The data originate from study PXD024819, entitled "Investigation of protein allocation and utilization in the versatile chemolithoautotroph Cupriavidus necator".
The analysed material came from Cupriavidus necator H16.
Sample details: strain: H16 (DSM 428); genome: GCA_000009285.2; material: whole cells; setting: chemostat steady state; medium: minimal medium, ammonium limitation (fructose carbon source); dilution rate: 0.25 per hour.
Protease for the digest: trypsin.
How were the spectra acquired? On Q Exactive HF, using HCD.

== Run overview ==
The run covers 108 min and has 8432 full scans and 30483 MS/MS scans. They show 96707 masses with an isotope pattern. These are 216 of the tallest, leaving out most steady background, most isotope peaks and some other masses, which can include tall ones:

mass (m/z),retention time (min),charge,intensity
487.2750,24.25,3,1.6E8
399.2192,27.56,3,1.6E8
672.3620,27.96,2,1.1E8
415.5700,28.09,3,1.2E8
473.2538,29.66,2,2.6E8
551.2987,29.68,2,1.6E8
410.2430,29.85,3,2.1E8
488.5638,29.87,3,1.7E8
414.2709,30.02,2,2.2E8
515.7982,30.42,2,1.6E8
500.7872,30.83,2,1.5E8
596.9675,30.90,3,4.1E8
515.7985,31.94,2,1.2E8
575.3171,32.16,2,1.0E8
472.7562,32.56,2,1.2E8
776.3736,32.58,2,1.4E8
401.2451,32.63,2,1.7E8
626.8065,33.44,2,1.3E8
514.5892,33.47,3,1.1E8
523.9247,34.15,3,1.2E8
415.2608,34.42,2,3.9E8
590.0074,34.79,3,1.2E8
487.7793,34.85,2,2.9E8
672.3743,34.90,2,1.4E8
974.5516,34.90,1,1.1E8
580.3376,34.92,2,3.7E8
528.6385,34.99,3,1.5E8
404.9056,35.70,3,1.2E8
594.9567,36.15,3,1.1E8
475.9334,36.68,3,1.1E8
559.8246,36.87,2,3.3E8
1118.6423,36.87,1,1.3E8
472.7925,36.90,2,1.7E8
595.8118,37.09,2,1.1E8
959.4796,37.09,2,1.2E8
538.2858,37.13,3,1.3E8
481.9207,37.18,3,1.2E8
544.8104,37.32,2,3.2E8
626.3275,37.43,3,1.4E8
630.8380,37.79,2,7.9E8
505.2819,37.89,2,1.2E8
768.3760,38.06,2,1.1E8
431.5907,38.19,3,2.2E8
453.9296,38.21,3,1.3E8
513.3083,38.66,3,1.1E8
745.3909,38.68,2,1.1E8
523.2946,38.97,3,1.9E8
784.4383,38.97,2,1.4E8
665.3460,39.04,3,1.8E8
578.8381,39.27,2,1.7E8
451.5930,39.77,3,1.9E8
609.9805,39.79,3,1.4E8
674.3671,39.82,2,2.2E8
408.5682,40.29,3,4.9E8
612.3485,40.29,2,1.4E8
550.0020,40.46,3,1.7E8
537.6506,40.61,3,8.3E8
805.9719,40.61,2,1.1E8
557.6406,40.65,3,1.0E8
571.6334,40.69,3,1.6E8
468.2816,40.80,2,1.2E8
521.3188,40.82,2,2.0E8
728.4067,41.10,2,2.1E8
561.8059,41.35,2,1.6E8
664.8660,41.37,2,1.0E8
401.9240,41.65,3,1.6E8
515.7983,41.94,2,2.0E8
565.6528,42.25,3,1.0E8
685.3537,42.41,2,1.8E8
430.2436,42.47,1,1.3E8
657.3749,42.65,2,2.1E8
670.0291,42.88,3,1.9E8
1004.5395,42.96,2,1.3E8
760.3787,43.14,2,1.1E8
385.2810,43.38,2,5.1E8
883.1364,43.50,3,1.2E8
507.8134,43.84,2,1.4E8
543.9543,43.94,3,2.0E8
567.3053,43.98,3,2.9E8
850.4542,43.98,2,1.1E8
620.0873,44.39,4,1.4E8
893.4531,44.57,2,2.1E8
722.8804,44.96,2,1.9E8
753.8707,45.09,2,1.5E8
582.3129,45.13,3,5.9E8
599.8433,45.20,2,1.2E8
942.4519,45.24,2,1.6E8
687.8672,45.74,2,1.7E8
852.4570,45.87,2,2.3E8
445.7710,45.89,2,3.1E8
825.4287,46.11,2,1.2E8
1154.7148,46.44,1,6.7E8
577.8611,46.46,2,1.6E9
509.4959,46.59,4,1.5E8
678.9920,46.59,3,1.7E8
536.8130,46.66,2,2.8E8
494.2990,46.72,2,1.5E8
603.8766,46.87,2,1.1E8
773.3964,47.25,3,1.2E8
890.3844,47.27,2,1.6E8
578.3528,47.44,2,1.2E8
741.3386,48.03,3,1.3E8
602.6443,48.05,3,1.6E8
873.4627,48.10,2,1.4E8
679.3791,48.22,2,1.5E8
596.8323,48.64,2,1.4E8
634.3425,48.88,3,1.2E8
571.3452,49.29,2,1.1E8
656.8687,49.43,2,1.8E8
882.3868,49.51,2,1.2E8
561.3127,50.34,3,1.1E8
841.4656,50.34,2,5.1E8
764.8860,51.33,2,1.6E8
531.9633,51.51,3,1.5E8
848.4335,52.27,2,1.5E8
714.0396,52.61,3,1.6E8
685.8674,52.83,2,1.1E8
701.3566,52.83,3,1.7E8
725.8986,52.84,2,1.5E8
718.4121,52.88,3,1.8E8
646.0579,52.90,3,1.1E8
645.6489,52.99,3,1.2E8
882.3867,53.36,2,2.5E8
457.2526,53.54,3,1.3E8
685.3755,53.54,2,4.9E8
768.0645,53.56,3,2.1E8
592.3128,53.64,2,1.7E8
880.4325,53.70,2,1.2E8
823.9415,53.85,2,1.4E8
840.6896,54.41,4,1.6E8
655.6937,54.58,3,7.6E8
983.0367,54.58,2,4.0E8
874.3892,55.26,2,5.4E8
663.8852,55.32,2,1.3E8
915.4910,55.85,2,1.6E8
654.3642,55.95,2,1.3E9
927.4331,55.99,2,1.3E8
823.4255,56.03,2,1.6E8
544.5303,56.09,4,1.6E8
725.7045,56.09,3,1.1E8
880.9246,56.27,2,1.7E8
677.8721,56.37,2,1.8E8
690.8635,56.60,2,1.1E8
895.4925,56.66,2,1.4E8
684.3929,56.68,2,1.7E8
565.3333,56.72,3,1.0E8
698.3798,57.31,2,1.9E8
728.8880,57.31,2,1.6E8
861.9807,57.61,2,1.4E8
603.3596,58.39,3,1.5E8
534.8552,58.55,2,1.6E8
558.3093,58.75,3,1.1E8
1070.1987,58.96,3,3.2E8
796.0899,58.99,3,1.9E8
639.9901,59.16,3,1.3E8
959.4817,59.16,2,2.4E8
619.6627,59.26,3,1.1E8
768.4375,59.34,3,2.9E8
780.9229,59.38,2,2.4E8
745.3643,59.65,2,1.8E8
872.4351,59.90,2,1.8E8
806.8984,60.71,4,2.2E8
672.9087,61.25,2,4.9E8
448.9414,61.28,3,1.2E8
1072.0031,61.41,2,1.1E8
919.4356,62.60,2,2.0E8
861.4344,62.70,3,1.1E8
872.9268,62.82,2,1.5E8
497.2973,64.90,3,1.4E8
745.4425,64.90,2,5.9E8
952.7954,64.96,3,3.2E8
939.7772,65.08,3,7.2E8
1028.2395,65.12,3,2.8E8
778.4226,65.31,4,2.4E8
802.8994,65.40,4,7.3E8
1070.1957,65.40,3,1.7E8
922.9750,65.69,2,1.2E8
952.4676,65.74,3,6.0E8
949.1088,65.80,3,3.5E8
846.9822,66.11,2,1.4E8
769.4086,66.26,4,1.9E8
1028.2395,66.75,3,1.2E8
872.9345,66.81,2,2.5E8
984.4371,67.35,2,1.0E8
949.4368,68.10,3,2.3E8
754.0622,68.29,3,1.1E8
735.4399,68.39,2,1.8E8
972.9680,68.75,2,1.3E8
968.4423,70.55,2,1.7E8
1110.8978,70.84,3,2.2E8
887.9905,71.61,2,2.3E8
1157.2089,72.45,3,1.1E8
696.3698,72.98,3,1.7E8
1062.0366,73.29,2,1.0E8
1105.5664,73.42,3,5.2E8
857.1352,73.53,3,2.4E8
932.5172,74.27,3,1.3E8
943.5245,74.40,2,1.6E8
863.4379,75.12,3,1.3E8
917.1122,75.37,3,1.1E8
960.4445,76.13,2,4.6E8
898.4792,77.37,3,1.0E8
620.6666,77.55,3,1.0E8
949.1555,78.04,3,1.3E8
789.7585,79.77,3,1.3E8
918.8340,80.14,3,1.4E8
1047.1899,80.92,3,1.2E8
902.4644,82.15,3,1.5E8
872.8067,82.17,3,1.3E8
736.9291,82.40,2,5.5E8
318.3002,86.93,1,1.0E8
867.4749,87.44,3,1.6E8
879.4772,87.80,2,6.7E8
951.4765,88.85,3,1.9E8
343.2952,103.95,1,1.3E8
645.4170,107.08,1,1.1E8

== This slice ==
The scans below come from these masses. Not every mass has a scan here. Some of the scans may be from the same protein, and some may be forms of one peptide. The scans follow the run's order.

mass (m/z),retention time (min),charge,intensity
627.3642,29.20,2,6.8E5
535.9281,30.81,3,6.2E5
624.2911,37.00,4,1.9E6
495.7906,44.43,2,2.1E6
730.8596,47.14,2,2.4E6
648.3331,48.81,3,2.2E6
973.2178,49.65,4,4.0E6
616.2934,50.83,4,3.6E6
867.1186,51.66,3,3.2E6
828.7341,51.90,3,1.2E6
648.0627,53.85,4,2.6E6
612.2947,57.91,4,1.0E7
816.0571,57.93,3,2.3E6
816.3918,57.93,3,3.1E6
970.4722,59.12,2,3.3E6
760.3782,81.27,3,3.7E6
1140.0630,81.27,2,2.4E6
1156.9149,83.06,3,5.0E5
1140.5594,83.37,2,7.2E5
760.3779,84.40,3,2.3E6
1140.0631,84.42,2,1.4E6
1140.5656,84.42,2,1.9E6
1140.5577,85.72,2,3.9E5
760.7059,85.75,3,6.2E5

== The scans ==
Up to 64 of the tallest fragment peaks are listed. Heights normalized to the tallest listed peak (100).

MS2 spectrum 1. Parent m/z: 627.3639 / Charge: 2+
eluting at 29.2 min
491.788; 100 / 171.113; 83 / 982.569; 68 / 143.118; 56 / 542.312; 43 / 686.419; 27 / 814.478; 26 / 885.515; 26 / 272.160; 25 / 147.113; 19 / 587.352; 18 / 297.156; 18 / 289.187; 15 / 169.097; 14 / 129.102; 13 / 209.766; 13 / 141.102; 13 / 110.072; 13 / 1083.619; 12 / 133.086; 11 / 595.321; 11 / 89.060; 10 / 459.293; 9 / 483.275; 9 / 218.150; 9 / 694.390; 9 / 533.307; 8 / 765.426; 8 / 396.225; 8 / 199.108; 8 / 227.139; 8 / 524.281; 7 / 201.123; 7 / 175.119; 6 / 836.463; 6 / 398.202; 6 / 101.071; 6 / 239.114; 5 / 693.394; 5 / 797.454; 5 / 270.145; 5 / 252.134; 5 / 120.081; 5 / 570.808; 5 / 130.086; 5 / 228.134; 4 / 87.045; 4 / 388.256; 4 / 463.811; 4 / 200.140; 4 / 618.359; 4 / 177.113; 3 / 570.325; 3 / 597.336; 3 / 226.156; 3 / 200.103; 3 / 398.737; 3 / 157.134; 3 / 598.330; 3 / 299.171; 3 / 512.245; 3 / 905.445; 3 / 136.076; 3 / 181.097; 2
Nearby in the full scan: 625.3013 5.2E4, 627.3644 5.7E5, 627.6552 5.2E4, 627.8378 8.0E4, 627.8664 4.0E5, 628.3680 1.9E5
What it could be:
#1 AVTPAQVQAVAAK: 99%
Peak annotations: imm(Q) (101.071); y1-H2O (129.102); y1-NH3 (130.086); int. PA-CO (141.102); a2 (143.118); y1 (147.113); int. PA (169.097); b2 (171.113); int. TP-H2O (181.097); int. TP (199.108); int. AQ (200.103); y2-H2O (200.140); y2-NH3 (201.123); y2 (218.150); int. QV (228.134); int. TPA-H2O (252.134); int. TPA (270.145); b3 (272.160); y3 (289.187); int. PAQ (297.156); int. AQV (299.171); y4 (388.256); int. PAQV (396.225); int. TPAQ (398.202); y5 (459.293); y10-NH3^2 (483.275); y10^2 (491.788); int. PAQVQ (524.281); y11-H2O^2 (533.307); y11^2 (542.312); y6-NH3 (570.325); y6 (587.352); int. PAQVQA (595.321); prec-H2O^2 (618.359); y7 (686.419); y8-NH3 (797.454); y8 (814.478); y9 (885.515); y10 (982.569); y11 (1083.619)

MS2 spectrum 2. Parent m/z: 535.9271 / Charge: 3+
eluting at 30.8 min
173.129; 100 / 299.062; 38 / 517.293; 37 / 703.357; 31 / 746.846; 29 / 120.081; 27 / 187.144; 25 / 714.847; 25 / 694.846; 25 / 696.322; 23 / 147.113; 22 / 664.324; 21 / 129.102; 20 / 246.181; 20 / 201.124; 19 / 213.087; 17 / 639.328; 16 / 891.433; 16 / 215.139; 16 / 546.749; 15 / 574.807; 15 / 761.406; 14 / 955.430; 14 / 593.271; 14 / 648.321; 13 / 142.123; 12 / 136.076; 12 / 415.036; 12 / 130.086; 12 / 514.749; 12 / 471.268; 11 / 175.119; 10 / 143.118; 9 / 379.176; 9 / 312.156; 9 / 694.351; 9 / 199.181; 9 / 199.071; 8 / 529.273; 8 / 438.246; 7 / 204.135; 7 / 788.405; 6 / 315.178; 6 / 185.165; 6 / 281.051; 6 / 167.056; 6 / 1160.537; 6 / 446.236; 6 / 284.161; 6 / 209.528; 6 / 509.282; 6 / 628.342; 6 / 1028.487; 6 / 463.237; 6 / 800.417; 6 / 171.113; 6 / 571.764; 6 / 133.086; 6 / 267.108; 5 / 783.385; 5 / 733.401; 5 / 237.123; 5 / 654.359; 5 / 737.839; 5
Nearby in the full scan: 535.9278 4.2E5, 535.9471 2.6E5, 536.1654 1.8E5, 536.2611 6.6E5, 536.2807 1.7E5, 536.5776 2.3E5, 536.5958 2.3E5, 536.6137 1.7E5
What it could be:
#1 ITGIEHGDTFGVGM(ox)R: 99%
Peak annotations: imm(F) (120.081); y1 (175.119); a2 (187.144); b2 (215.139); y3-CH4SO (315.178); y3 (379.176); y5-CH4SO (471.268); y10-CH4SO^2 (514.749); y10^2 (546.749); y13-CH4SO^2 (664.324); y13^2 (696.322); y14-CH4SO^2 (714.847); y14-H2O^2 (737.839); y14^2 (746.846); y7 (783.385); y9-CH4SO (891.433); y9 (955.430); y10-CH4SO (1028.487)

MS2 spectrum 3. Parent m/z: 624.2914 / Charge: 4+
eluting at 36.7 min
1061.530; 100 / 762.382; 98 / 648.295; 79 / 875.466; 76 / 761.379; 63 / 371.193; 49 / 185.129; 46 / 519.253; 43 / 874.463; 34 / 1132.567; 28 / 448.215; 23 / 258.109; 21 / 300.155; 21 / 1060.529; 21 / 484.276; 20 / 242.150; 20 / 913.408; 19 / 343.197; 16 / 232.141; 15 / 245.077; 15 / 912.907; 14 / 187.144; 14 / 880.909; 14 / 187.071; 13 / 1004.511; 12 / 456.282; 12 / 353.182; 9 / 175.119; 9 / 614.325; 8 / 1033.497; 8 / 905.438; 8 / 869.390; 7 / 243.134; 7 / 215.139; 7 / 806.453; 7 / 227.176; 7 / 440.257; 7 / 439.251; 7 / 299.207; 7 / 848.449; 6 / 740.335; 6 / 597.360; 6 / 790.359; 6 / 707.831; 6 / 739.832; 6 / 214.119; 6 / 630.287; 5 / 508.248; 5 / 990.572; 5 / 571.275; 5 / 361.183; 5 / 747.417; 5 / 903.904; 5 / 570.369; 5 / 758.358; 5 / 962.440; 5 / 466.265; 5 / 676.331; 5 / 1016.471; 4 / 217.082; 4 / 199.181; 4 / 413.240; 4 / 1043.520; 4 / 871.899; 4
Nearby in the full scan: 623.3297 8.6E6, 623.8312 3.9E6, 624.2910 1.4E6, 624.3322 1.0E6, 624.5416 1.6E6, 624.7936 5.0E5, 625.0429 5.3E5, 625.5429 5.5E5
What it could be:
#1 VGGIDEVSGTTGVAHM(ox)LEHM(diox)MFK: 15%
#2 VGGIDEVSGTTGVAHM(ox)LEHMM(diox)FK: 15%
#3 VGGIDEVSGTTGVAHMLEHM(diox)M(ox)FK: 10%
#4 something else: 60%
Peak annotations, assuming the first: b3 (214.119); b6 (571.275); y12-CH4SO^2 (707.831); y12^2 (739.832); y12^2 iso1 (740.335); y13-CH4SO^2 (758.358); y13^2 (790.359); y15^2 (869.390); y16-CH4SO^2 (880.909); y16-H2O^2 (903.904); y16^2 (912.907); y16^2 iso1 (913.408); y17^2 (962.440)

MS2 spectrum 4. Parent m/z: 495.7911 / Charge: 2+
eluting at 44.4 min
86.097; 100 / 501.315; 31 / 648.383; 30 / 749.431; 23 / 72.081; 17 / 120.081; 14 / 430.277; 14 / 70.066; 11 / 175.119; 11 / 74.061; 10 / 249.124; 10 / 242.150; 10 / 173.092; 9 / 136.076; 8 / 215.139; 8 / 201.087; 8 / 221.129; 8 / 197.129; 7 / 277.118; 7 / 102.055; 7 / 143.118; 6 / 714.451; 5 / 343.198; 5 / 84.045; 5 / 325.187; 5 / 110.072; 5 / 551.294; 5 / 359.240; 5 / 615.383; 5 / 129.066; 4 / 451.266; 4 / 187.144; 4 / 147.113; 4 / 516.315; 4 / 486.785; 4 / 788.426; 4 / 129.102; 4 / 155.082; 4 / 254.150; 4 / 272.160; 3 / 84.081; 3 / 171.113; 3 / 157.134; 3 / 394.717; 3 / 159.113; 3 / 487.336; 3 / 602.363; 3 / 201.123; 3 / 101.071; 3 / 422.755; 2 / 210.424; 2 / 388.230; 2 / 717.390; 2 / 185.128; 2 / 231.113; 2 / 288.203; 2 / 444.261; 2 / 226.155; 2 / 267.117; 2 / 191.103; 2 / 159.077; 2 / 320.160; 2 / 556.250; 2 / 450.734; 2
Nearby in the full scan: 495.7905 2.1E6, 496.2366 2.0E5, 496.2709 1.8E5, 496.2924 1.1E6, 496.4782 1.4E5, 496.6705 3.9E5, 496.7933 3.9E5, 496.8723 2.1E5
What it could be:
#1 AGLTFAAALR: 99%
Peak annotations: imm(T) (74.061); imm(L/I) (86.097); a2 (101.071); imm(F) (120.081); b2 (129.066); int. GL-CO (143.118); int. AL-CO (157.134); int. GL (171.113); y1 (175.119); int. AL (185.128); int. LT-CO (187.144); int. LT-H2O (197.129); int. LT (215.139); int. TF-CO (221.129); int. TF-H2O (231.113); b3 (242.150); int. TF (249.124); int. GLT-H2O (254.150); int. GLT (272.160); y2 (288.203); int. TFA (320.160); b4-H2O (325.187); b4 (343.198); y3 (359.240); y8-H2O^2 (422.755); y4 (430.277); y9-H2O^2 (451.266); prec-H2O^2 (486.785); y5 (501.315); y6 (648.383); y7 (749.431)

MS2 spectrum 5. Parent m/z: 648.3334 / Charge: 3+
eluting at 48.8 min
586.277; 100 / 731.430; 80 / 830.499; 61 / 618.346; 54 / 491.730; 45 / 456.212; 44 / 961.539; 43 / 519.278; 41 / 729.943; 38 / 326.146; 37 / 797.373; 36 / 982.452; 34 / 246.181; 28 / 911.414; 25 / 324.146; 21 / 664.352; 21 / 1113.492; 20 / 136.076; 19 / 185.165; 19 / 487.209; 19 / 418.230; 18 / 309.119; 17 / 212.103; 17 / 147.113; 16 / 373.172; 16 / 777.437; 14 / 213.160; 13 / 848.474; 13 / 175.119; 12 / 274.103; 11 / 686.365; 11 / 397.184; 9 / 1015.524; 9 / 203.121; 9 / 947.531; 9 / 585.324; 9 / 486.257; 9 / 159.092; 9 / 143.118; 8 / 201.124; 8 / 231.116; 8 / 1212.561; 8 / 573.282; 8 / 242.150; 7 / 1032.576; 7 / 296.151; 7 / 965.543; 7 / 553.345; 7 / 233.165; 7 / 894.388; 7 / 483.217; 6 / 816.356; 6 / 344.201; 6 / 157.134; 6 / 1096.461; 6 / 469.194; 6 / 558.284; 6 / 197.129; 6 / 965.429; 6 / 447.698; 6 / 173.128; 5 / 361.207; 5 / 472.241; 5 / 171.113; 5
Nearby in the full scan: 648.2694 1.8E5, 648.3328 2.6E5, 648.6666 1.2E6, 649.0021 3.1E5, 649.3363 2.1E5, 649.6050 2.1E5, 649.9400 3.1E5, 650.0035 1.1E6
What it could be:
#1 HWYVPNNAMVIVTGDVK: 99%
Peak annotations: imm(Y) (136.076); y1 (147.113); imm(W) (159.092); int. VT-CO (173.128); int. VI-CO (185.165); int. VP (197.129); int. VT (201.124); int. MV-CO (203.121); int. PN (212.103); int. VI (213.160); int. MV (231.116); y2 (246.181); int. TGD (274.103); a2 (296.151); b2 (324.146); int. PNN (326.146); int. MVI (344.201); y3 (361.207); int. VTGD (373.172); int. PNNA (397.184); y4 (418.230); b7-NH3^2 (447.698); b7^2 (456.212); b3-H2O (469.194); b8-NH3^2 (483.217); b3 (487.209); b8^2 (491.730); y5 (519.278); a4 (558.284); b4 (586.277); y6 (618.346); y7 (731.430); b6 (797.373); y8 (830.499); b7-NH3 (894.388); b7 (911.414); y9 (961.539); b8-NH3 (965.429); b8 (982.452); y10 (1032.576); b9-NH3 (1096.461); b9 (1113.492); b10 (1212.561)

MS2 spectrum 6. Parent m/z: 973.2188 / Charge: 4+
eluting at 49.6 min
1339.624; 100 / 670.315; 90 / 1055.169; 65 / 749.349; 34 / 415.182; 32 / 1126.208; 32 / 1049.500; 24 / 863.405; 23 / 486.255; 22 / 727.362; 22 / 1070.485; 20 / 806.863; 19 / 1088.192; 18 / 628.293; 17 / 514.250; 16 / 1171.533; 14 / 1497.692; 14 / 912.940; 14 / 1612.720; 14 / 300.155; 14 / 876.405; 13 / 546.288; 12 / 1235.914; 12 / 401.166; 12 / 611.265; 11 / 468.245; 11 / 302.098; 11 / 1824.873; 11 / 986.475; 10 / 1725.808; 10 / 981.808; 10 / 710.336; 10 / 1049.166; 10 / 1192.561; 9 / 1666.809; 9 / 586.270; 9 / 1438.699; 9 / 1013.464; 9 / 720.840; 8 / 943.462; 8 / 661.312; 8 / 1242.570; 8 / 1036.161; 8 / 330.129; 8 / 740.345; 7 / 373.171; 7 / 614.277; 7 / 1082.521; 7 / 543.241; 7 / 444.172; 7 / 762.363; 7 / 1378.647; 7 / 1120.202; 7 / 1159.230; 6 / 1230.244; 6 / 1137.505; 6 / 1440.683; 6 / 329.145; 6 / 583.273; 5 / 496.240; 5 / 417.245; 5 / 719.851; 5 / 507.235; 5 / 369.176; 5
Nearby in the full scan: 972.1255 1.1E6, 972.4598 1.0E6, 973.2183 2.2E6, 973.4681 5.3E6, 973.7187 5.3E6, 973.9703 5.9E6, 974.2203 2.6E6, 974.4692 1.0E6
What it could be:
#1 LADDVNVGYDSINRGESLFVLDGTPATGHNTDEIER: 99%
Peak annotations: b3 (300.155); int. ADD (302.098); int. DVN (329.145); int. DDV (330.129); y6-NH3^2 (373.171); int. ADDV (401.166); b4 (415.182); y3 (417.245); int. DDVN (444.172); a5 (486.255); b5-H2O (496.240); y8^2 (507.235); b5 (514.250); y4 (546.288); y10^2 (586.270); b6-NH3 (611.265); b6 (628.293); y5 (661.312); y12^2 (670.315); b7-NH3 (710.336); y13^2 (720.840); b7 (727.362); y14-H2O^2 (740.345); y14^2 (749.349); y6 (762.363); y15^2 (806.863); y16^2 (863.405); y7 (876.405); y17^2 (912.940); y26^3 (943.462); y27^3 (981.808); y18^2 (986.475); y8 (1013.464); y28^3 (1036.161); y29^3 (1055.169); y9 (1070.485); y30^3 (1088.192); y31^3 (1126.208); y32^3 (1159.230); y10 (1171.533); y34^3 (1235.914); y11 (1242.570); y12 (1339.624); y13 (1440.683); y14 (1497.692); y15 (1612.720); y16 (1725.808); y17 (1824.873)

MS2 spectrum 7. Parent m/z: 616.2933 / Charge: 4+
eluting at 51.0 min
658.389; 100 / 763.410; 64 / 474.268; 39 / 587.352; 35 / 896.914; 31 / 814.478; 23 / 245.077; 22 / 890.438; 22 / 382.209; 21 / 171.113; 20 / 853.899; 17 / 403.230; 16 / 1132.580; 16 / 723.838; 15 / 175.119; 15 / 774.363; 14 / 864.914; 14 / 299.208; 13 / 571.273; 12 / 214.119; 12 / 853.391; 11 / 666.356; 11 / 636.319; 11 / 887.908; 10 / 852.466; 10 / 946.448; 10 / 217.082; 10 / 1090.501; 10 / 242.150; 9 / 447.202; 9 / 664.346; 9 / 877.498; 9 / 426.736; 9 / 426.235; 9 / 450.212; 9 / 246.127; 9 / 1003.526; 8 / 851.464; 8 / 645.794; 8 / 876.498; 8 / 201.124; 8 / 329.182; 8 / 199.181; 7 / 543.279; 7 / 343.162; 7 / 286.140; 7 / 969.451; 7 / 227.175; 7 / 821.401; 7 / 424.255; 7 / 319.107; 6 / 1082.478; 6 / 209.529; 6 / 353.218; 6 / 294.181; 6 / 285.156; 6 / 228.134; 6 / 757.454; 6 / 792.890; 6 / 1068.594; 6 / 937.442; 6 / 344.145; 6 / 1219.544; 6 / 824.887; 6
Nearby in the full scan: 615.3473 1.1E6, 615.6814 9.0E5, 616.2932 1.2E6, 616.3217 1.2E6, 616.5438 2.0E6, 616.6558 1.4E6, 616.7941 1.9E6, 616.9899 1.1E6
What it could be:
#1 VGGIDEVSGTTGVAHMLEHM(ox)MFK: 40%
#2 VGGIDEVSGTTGVAHMLEHMM(ox)FK: 30%
#3 VGGIDEVSGTTGVAHM(ox)LEHMMFK: 30%
Peak annotations, assuming the first: b3 (214.119); y2 (294.181); a6 (543.279); b6 (571.273); y10^2 (645.794); y12^2 (723.838); y13^2 (774.363); y14-CH4SO^2 (792.890); y15-CH4SO^2 (821.401); y14^2 (824.887); y15^2 (853.391); y15^2 iso1 (853.899); y16-CH4SO^2 (864.914); y16-H2O^2 (887.908); y16^2 (896.914); y17-H2O^2 (937.442); y17^2 (946.448); y8 (1082.478); y9 (1219.544)
Looks chimeric with: GLASLC(cam)IGGGM(ox)GVALAVER, charge 3, m/z 616.32; its peaks: b2 (171.113); y1 (175.119); b3 (242.150); b4 (329.182); y3 (403.230); y4 (474.268); y5 (587.352); y6 (658.389); y7 (757.454); y8 (814.478); b12 (1090.501); y12 (1132.580)

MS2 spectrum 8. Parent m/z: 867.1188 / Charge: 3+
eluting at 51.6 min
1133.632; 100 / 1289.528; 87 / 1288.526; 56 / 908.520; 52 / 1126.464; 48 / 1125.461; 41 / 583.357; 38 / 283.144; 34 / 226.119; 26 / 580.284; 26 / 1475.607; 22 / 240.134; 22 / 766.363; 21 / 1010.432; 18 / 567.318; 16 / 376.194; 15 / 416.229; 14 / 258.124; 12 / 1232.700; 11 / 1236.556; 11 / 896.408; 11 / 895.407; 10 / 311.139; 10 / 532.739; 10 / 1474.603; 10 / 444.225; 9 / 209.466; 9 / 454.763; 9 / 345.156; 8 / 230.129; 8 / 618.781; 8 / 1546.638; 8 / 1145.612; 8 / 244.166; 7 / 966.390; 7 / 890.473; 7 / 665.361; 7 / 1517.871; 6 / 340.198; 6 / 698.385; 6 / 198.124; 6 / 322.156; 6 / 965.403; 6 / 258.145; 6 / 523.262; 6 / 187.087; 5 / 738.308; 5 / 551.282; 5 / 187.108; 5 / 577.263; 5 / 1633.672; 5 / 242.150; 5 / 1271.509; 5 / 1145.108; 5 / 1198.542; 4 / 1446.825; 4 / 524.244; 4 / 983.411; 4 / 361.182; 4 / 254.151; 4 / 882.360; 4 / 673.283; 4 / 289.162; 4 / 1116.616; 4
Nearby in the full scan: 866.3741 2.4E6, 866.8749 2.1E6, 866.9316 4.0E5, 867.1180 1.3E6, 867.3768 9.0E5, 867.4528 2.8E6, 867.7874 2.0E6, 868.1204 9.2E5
What it could be:
#1 YFNDDNLTVATLVPQPIDPNKPK: 99%
Peak annotations: y2 (244.166); a2 (283.144); b2 (311.139); int. PNK (340.198); y8^2 (454.763); int. PQPID (551.282); y10^2 (567.318); y5 (583.357); int. PIDPNK (665.361); y6 (698.385); b7 (882.360); y8 (908.520); b8-H2O (965.403); b8-NH3 (966.390); b8 (983.411); y10 (1133.632); y21^2 (1145.108); y21^2 iso1 (1145.612); y11 (1232.700); b11-H2O (1236.556); y13 (1446.825); y14 (1517.871)

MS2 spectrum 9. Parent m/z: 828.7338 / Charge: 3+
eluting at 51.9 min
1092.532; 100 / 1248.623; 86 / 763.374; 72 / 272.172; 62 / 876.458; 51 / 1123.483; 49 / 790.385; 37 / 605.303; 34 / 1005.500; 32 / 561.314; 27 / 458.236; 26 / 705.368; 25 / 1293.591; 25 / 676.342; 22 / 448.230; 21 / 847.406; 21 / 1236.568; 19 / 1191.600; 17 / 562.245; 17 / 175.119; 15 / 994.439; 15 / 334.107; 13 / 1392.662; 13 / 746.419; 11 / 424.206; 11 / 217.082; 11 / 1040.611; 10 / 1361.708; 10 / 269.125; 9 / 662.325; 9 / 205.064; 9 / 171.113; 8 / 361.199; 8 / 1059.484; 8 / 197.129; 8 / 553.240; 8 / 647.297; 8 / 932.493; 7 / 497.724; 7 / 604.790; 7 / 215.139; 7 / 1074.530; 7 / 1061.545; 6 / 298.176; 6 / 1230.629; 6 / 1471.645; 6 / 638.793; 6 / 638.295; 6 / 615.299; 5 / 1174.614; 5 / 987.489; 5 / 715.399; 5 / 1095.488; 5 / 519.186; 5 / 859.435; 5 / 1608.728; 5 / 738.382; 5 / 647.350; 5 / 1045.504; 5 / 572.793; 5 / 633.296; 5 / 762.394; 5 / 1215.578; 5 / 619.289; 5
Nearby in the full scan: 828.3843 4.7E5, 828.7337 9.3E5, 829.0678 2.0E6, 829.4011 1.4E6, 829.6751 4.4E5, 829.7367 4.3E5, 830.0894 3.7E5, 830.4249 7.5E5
What it could be:
#1 RDSVFGQGM(ox)EIGVSEISDISWR: 99%
Peak annotations: int. IG (171.113); y1 (175.119); int. GM(ox) (205.064); int. SE (217.082); int. GM(ox)E (334.107); y2 (361.199); b8^2 (424.206); y3 (448.230); b4 (458.236); b9^2 (497.724); b10-H2O^2 (553.240); y4 (561.314); b10^2 (562.245); b5 (605.303); b12-H2O^2 (638.295); b12-H2O^2 iso1 (638.793); b12^2 (647.297); b6 (662.325); y5 (676.342); a7 (762.394); y6 (763.374); b7 (790.385); b8 (847.406); y7-NH3 (859.435); y7 (876.458); y8-H2O (987.489); b9 (994.439); y8 (1005.500); b10-CH4SO (1059.484); y9-H2O (1074.530); y9 (1092.532); a10 (1095.488); b10 (1123.483); y10 (1191.600); b11 (1236.568); y11 (1248.623); b12 (1293.591); y12 (1361.708); b13 (1392.662); b15 (1608.728)

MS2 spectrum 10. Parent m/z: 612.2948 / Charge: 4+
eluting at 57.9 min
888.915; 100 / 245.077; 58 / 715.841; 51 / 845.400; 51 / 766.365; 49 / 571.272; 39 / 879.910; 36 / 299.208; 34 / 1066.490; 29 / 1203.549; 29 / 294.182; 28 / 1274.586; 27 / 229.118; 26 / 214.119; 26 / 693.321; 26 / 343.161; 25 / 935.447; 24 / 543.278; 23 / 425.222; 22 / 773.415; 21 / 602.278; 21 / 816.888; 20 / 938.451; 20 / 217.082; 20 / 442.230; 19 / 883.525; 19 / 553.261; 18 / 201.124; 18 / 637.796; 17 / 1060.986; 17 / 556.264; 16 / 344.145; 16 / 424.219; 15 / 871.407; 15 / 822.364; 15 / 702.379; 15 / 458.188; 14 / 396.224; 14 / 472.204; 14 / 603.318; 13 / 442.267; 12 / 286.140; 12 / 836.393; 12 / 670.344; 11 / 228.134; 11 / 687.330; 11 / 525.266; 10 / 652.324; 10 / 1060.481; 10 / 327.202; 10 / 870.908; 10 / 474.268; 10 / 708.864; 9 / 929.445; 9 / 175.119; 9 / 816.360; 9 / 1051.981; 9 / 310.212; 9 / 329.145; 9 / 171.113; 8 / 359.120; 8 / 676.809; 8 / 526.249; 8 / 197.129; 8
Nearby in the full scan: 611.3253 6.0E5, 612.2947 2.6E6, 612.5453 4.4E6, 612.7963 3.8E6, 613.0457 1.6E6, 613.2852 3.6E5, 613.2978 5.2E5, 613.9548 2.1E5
What it could be:
#1 VGGIDEVSGTTGVAHMLEHMMFK: 99%
Peak annotations: int. GI (171.113); int. ID-CO (201.124); b3 (214.119); int. DE-CO (217.082); int. GGI (228.134); int. ID (229.118); int. DE (245.077); int. GID (286.140); y2 (294.182); a4 (299.208); b4 (327.202); int. GGID (343.161); int. DEV (344.145); b5-H2O (424.219); y3 (425.222); b5 (442.230); a6 (543.278); b6-H2O (553.261); y4 (556.264); b6 (571.272); y9^2 (602.278); y10^2 (637.796); b7-H2O (652.324); b7 (670.344); y11^2 (687.330); y5 (693.321); y12^2 (715.841); y13^2 (766.365); y14^2 (816.888); y6 (822.364); y15-H2O^2 (836.393); y15^2 (845.400); y16-H2O^2 (879.910); y16^2 (888.915); y17-H2O^2 (929.445); y7 (935.447); y17^2 (938.451); y19-NH3^2 (1051.981); y19^2 (1060.481); y19^2 iso1 (1060.986); y8 (1066.490); y9 (1203.549); y10 (1274.586)

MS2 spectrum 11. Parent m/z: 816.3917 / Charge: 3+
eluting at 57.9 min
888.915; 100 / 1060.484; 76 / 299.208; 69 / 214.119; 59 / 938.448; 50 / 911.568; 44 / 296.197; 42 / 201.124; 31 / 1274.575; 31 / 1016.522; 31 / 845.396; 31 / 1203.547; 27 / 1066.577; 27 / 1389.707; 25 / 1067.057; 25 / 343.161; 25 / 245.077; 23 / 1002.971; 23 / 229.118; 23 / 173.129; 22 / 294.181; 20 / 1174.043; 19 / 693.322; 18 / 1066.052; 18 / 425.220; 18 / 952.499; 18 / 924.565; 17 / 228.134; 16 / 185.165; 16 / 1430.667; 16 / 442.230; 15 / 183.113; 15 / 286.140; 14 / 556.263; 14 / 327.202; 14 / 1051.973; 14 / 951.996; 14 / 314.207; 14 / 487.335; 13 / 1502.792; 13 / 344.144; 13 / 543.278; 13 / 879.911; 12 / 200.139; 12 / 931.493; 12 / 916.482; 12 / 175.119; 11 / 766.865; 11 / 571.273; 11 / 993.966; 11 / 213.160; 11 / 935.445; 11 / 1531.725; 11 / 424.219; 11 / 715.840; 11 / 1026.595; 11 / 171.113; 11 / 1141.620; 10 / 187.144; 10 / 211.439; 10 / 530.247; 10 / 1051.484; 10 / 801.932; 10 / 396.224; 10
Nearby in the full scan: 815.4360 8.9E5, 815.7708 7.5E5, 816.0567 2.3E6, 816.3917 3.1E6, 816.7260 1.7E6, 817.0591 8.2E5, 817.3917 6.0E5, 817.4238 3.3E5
What it could be:
#1 VGGIDEVSGTTGVAHMLEHMMFK with an M+1 precursor: 99%
Peak annotations: int. GI (171.113); int. ID-CO (201.124); b3 (214.119); int. GGI (228.134); int. ID (229.118); int. DE (245.077); int. GID (286.140); y2 (294.181); a4 (299.208); b4 (327.202); int. GGID (343.161); int. DEV (344.144); b5-H2O (424.219); y3 (425.220); b5 (442.230); a6 (543.278); y4 (556.263); b6 (571.273); y5 (693.322); y12^2 (715.840); y15^2 (845.396); y16-H2O^2 (879.911); y16^2 (888.915); y7 (935.445); y17^2 (938.448); y18-H2O^2 (993.966); y18^2 (1002.971); y19-H2O^2 (1051.484); y19-NH3^2 (1051.973); y19^2 (1060.484); y22^2 (1174.043); y9 (1203.547); y10 (1274.575); y12 (1430.667); y13 (1531.725)

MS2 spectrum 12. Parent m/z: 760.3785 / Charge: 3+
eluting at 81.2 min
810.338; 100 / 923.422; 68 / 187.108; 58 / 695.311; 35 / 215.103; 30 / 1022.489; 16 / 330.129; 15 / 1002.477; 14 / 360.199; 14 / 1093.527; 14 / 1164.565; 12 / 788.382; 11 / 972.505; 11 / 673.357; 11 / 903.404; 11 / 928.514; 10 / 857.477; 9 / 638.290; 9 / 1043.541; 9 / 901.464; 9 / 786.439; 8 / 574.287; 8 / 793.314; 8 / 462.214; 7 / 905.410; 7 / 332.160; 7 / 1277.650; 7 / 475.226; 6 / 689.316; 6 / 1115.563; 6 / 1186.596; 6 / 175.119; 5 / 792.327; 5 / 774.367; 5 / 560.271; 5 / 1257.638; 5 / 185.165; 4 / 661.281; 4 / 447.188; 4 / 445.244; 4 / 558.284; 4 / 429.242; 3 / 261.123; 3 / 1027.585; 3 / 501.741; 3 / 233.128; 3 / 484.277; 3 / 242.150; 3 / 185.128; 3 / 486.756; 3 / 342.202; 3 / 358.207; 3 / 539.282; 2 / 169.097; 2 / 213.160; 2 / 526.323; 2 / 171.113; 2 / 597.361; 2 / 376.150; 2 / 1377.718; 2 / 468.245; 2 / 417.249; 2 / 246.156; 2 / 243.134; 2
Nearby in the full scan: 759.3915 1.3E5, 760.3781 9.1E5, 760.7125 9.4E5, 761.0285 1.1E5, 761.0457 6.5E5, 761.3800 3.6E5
What it could be:
#1 DVDPYALEVLAAVLN(deam)GYDNAR: 99%
Peak annotations: int. AV (171.113); y1 (175.119); int. AL (185.128); int. VL-CO (185.165); a2 (187.108); int. VL (213.160); b2 (215.103); int. PY-CO (233.128); int. AAV (242.150); int. LE (243.134); y2 (246.156); int. PY (261.123); b3 (330.129); int. PYA (332.160); int. LEV (342.202); y3 (360.199); int. DPY (376.150); int. PYAL (445.244); int. DPYA (447.188); y8^2 (462.214); y4 (475.226); int. PYALE (574.287); y5 (638.290); b6 (661.281); int. PYALEV (673.357); y6 (695.311); b7 (774.367); y7-H2O (792.327); y7-NH3 (793.314); y7 (810.338); b8 (903.404); y8-H2O (905.410); y8 (923.422); b9 (1002.477); y9 (1022.489); y10 (1093.527); b10 (1115.563); y11 (1164.565); b11 (1186.596); b12 (1257.638); y12 (1277.650)

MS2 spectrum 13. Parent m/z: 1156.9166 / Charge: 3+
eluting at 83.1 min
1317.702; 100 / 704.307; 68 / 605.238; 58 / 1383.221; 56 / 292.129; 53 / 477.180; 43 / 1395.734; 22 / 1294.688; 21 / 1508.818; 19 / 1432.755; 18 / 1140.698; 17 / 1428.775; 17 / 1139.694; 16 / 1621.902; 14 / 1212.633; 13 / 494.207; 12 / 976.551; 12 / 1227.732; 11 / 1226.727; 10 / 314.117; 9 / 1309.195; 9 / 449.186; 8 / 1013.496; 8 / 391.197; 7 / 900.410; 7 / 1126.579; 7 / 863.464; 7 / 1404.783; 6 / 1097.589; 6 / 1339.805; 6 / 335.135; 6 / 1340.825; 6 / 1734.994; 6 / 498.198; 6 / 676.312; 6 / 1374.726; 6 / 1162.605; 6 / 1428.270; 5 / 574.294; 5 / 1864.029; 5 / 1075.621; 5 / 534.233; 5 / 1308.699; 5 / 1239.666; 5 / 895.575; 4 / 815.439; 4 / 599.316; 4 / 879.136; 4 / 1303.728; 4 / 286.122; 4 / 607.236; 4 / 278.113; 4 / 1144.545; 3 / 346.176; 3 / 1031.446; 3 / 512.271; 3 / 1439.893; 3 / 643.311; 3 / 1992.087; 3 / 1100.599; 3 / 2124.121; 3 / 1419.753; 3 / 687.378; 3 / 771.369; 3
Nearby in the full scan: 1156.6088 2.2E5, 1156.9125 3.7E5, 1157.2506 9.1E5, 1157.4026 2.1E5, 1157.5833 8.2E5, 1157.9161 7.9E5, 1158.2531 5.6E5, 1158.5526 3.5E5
What it could be:
#1 C(pyrocam)GIYQVMPITEAMQEIILTHGTALQIAEQAR: 70%
#2 something else: 30%
Peak annotations: a3 (286.122); int. YQ (292.129); b3 (314.117); int. YQV (391.197); a4 (449.186); b4 (477.180); int. PITEA (512.271); y5 (574.294); b5 (605.238); int. PITEAM (643.311); a6 (676.312); y6 (687.378); b6 (704.307); y7 (815.439); y20^2 (1097.589); y10 (1100.599); y22^2 (1212.633); y12 (1294.688); y24-H2O^2 (1308.699); y24-NH3^2 (1309.195); y24^2 (1317.702); y25^2 (1383.221); y13 (1395.734); y26^2 (1432.755); y14 (1508.818); y15 (1621.902); y16 (1734.994); y17 (1864.029); y18 (1992.087)

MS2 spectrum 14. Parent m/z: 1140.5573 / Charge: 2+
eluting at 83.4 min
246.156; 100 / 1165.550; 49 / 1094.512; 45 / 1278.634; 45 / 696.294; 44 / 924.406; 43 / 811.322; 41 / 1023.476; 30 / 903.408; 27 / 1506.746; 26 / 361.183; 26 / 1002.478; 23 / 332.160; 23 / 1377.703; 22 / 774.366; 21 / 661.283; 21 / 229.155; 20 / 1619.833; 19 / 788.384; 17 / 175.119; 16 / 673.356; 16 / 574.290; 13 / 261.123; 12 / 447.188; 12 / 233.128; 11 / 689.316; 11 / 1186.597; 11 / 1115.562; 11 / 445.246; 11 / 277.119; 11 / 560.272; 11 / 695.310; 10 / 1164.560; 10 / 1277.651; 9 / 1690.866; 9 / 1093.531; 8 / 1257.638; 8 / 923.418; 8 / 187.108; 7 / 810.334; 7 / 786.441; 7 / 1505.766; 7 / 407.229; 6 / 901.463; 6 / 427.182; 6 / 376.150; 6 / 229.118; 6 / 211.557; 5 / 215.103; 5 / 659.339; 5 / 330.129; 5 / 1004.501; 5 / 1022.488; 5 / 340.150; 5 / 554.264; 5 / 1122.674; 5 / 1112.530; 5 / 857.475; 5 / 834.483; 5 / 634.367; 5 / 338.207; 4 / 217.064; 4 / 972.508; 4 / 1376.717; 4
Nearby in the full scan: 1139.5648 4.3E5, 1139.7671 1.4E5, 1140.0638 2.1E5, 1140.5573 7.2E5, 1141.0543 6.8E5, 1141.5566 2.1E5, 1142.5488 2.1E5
Compared with scan 12, this peptide measures about 0.99 Da heavier. The peaks in common include scan 12's b7, b8, b9, b10, b11, b12, y1 and y2. Shifted by that mass: that scan's y3 to 361.183, y6 to 696.294, y7 to 811.322, y8 to 924.406, y9 to 1023.476.
What it could be:
#1 DVDPYALEVLAAVLN(deam)GYDN(deam)AR: 99%
Peak annotations: y1 (175.119); a2 (187.108); b2 (215.103); int. EV (229.118); int. PY-CO (233.128); y2 (246.156); int. PY (261.123); b3 (330.129); int. PYA (332.160); y3 (361.183); int. DPY (376.150); b4 (427.182); int. PYAL (445.246); int. DPYA (447.188); int. PYALE (574.290); b6 (661.283); int. PYALEV (673.356); y6 (696.294); b7 (774.366); y7 (811.322); b8 (903.408); y8 (924.406); b9 (1002.478); y9 (1023.476); y10 (1094.512); b10 (1115.562); y11 (1165.550); b11 (1186.597); b12 (1257.638); y12 (1278.634); y13 (1377.703); y14 (1506.746); y15 (1619.833); y16 (1690.866)

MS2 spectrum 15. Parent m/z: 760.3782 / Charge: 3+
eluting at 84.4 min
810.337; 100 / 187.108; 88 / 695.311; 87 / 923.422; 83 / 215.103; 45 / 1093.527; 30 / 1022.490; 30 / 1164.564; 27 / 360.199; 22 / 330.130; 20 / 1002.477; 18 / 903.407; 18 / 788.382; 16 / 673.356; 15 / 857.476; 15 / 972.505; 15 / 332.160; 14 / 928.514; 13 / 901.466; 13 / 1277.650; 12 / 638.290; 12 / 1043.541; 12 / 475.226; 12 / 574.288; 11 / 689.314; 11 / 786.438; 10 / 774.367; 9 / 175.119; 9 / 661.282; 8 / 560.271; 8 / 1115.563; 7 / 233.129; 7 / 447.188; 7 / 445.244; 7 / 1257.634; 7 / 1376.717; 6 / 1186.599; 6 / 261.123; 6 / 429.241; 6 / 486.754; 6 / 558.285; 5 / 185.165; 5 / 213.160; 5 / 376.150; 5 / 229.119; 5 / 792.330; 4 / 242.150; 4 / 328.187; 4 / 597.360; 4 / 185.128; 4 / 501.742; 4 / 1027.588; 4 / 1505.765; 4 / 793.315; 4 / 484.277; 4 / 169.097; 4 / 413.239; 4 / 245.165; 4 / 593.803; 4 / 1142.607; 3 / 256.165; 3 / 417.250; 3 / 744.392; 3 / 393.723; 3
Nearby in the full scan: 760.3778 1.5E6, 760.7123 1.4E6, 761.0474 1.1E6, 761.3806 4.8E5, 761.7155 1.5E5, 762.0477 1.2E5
Same precursor as scan 12, but 3 min later. The peaks in common include that scan's y5, y6, y7, y8, y9, y10, y11 and y12.
What it could be:
#1 DVDPYALEVLAAVLN(deam)GYDNAR: 99%
Peak annotations: y1 (175.119); int. AL (185.128); int. VL-CO (185.165); a2 (187.108); int. VL (213.160); b2 (215.103); int. EV (229.119); int. PY-CO (233.129); int. AAV (242.150); int. LAA (256.165); int. PY (261.123); int. VLN(deam) (328.187); b3 (330.130); int. PYA (332.160); y3 (360.199); int. DPY (376.150); int. ALEV (413.239); int. PYAL (445.244); int. DPYA (447.188); y4 (475.226); int. PYALE (574.288); y5 (638.290); b6 (661.282); int. PYALEV (673.356); y6 (695.311); b7 (774.367); y7-H2O (792.330); y7-NH3 (793.315); y7 (810.337); b8 (903.407); y8 (923.422); b9 (1002.477); y9 (1022.490); y10 (1093.527); b10 (1115.563); y11 (1164.564); b11 (1186.599); b12 (1257.634); y12 (1277.650); y13 (1376.717); y14 (1505.765)

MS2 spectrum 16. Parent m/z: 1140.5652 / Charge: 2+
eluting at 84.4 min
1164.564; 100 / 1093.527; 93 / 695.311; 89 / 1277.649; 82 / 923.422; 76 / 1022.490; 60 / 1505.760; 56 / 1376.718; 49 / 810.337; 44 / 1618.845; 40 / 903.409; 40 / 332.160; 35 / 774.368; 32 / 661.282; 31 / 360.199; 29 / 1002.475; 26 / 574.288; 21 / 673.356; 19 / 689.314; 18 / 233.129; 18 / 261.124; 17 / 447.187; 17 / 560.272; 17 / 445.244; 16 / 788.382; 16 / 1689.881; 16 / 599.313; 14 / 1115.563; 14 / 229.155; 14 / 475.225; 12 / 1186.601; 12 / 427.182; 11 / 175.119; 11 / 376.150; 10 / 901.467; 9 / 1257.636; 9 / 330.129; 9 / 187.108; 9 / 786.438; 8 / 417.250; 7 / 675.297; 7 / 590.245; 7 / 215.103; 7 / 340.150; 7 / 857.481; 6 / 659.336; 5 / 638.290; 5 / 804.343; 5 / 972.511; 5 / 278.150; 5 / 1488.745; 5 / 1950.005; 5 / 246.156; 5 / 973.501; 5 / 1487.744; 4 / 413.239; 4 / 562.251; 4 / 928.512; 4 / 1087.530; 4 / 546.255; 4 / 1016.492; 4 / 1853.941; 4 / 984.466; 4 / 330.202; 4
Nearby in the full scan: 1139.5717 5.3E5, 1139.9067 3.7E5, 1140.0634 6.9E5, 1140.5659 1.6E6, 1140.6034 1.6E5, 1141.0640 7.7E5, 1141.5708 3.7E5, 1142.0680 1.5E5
What it could be:
#1 DVDPYALEVLAAVLN(deam)GYDNAR with an M+1 precursor: 90%
Peak annotations: y1 (175.119); a2 (187.108); b2 (215.103); int. PY-CO (233.129); y2 (246.156); int. PY (261.124); b3 (330.129); int. PYA (332.160); y3 (360.199); int. DPY (376.150); int. ALEV (413.239); b4 (427.182); int. PYAL (445.244); int. DPYA (447.187); y4 (475.225); a5 (562.251); int. PYALE (574.288); b5 (590.245); y5 (638.290); b6 (661.282); int. PYALEV (673.356); y6 (695.311); b7 (774.368); y7 (810.337); b8 (903.409); y8 (923.422); b9-H2O (984.466); b9 (1002.475); y9 (1022.490); y10 (1093.527); b10 (1115.563); y11 (1164.564); b11 (1186.601); b12 (1257.636); y12 (1277.649); y13 (1376.718); y14-H2O (1487.744); y14-NH3 (1488.745); y14 (1505.760); y15 (1618.845); y16 (1689.881); y18 (1950.005)

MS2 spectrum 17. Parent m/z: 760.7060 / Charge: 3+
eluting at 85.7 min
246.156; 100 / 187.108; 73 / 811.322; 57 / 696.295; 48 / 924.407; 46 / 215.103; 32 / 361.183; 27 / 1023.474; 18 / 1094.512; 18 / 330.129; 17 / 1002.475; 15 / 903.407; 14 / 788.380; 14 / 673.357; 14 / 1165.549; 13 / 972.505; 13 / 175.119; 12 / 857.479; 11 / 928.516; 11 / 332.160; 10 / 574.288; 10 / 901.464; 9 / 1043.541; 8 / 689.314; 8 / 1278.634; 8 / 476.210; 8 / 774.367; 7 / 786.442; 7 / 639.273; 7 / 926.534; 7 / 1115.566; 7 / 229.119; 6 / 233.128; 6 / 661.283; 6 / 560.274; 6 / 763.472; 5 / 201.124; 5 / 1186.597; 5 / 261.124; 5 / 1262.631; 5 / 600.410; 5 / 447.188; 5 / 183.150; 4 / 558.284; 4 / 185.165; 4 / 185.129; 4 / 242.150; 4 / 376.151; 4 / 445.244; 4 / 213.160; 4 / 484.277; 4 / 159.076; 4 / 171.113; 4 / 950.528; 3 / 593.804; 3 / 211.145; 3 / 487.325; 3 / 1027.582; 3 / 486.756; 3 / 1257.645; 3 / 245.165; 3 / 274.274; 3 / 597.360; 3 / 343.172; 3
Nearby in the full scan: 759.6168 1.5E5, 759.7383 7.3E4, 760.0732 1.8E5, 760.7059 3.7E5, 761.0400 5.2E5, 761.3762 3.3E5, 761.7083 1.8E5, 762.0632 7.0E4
Same neutral mass as scan 14, at another charge, but 2 min later. Recurring here: scan 14's y3, y6, y7, y8, y9, y10, y11 and y12.
What it could be:
#1 DVDPYALEVLAAVLN(deam)GYDN(deam)AR: 99%
Peak annotations: int. AV (171.113); y1 (175.119); int. AL (185.129); int. VL-CO (185.165); a2 (187.108); int. EV-CO (201.124); int. VL (213.160); b2 (215.103); int. EV (229.119); int. PY-CO (233.128); int. AAV (242.150); y2 (246.156); int. PY (261.124); b3 (330.129); int. PYA (332.160); y3-H2O (343.172); y3 (361.183); int. DPY (376.151); int. PYAL (445.244); int. DPYA (447.188); y4 (476.210); int. PYALE (574.288); y5 (639.273); b6 (661.283); int. PYALEV (673.357); y6 (696.295); b7 (774.367); y7 (811.322); b8 (903.407); y8 (924.407); b9 (1002.475); y9 (1023.474); y10 (1094.512); b10 (1115.566); y11 (1165.549); b11 (1186.597); b12 (1257.645); y12 (1278.634)

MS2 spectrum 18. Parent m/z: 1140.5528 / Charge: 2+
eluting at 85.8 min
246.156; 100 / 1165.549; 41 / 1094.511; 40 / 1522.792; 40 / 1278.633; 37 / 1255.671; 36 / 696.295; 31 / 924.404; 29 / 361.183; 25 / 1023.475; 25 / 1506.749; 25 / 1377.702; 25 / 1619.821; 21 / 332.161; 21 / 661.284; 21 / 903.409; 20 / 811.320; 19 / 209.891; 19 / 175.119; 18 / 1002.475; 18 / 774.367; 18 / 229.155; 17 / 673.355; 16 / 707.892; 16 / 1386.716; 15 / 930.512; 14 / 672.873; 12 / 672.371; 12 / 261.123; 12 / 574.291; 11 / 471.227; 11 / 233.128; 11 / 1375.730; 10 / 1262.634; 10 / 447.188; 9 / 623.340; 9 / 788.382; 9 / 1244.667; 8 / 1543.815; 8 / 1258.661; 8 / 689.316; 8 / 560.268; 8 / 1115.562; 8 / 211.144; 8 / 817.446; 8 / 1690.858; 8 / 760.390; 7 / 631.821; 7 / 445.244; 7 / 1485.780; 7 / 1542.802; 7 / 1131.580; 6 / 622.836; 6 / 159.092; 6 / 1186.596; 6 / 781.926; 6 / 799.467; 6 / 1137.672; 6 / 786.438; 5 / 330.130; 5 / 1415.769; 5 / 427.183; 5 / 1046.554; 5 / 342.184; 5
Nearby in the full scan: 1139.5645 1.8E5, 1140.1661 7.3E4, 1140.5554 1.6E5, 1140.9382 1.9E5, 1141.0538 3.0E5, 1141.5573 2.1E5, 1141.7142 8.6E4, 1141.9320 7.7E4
Same neutral mass as scan 17, in a different charge state and at about the same time. The peaks in common include that scan's y3, y6, y7, y8, y9, y10, y11 and y12.
What it could be:
#1 DVDPYALEVLAAVLN(deam)GYDN(deam)AR: 99%
Peak annotations: y1 (175.119); int. PY-CO (233.128); y2 (246.156); int. PY (261.123); b3 (330.130); int. PYA (332.161); y3 (361.183); b4 (427.183); int. PYAL (445.244); int. DPYA (447.188); int. PYALE (574.291); b6 (661.284); int. PYALEV (673.355); y6 (696.295); b7 (774.367); y7 (811.320); b8 (903.409); y8 (924.404); b9 (1002.475); y9 (1023.475); y10 (1094.511); b10 (1115.562); y11 (1165.549); b11 (1186.596); y12 (1278.633); y13 (1377.702); y14 (1506.749); y15 (1619.821); y16 (1690.858)

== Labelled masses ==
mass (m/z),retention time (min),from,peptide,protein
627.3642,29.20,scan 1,AVTPAQVQAVAAK,Insulinase family protein (Q0KEQ6)
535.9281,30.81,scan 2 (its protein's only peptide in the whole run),ITGIEHGDTFGVGM(ox)R,Porin (Q0KCX5) (rests on one peptide)
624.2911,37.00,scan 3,VGGIDEVSGTTGVAHM(ox)LEHM(diox)MFK (only a guess),"Insulinase family protein (Q0KEQ6), if the peptide is right"
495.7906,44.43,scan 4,AGLTFAAALR,pilF
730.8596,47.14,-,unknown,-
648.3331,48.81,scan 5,HWYVPNNAMVIVTGDVK,Insulinase family protein (Q0KEQ6)
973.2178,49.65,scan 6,LADDVNVGYDSINRGESLFVLDGTPATGHNTDEIER,Insulinase family protein (Q0KEQ6)
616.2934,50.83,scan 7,VGGIDEVSGTTGVAHMLEHM(ox)MFK (site uncertain),Insulinase family protein (Q0KEQ6)
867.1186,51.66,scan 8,YFNDDNLTVATLVPQPIDPNKPK,Insulinase family protein (Q0KEQ6)
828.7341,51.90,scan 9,RDSVFGQGM(ox)EIGVSEISDISWR,Insulinase family protein (Q0KEQ6)
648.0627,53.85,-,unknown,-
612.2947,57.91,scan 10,VGGIDEVSGTTGVAHMLEHMMFK,Insulinase family protein (Q0KEQ6)
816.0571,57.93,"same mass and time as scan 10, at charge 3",VGGIDEVSGTTGVAHMLEHMMFK,Insulinase family protein (Q0KEQ6)
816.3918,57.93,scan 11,VGGIDEVSGTTGVAHMLEHMMFK with an M+1 precursor,Insulinase family protein (Q0KEQ6)
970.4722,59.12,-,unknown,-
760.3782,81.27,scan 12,DVDPYALEVLAAVLN(deam)GYDNAR,Insulinase family protein (Q0KEQ6)
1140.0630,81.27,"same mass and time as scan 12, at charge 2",DVDPYALEVLAAVLN(deam)GYDNAR,Insulinase family protein (Q0KEQ6)
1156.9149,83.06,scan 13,C(pyrocam)GIYQVMPITEAMQEIILTHGTALQIAEQAR (uncertain),"pilF, if the peptide is right"
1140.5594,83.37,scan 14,DVDPYALEVLAAVLN(deam)GYDN(deam)AR,Insulinase family protein (Q0KEQ6)
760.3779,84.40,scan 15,DVDPYALEVLAAVLN(deam)GYDNAR,Insulinase family protein (Q0KEQ6)
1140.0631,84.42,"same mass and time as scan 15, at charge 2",DVDPYALEVLAAVLN(deam)GYDNAR,Insulinase family protein (Q0KEQ6)
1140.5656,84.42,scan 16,DVDPYALEVLAAVLN(deam)GYDNAR with an M+1 precursor,Insulinase family protein (Q0KEQ6)
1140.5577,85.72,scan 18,DVDPYALEVLAAVLN(deam)GYDN(deam)AR,Insulinase family protein (Q0KEQ6)
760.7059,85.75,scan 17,DVDPYALEVLAAVLN(deam)GYDN(deam)AR,Insulinase family protein (Q0KEQ6)

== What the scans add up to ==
- Scans 1, 5, 6, 7, 8, 9, 10, 11, 12, 14, 15, 16, 17 and 18: 7 peptides of Insulinase family protein (H16_A0364, Q0KEQ6). These scans cover residues 114-136, 260-276, 339-359, 370-405, 439-460 and 471-506 of its 515 residues. Scan 3 may belong here too.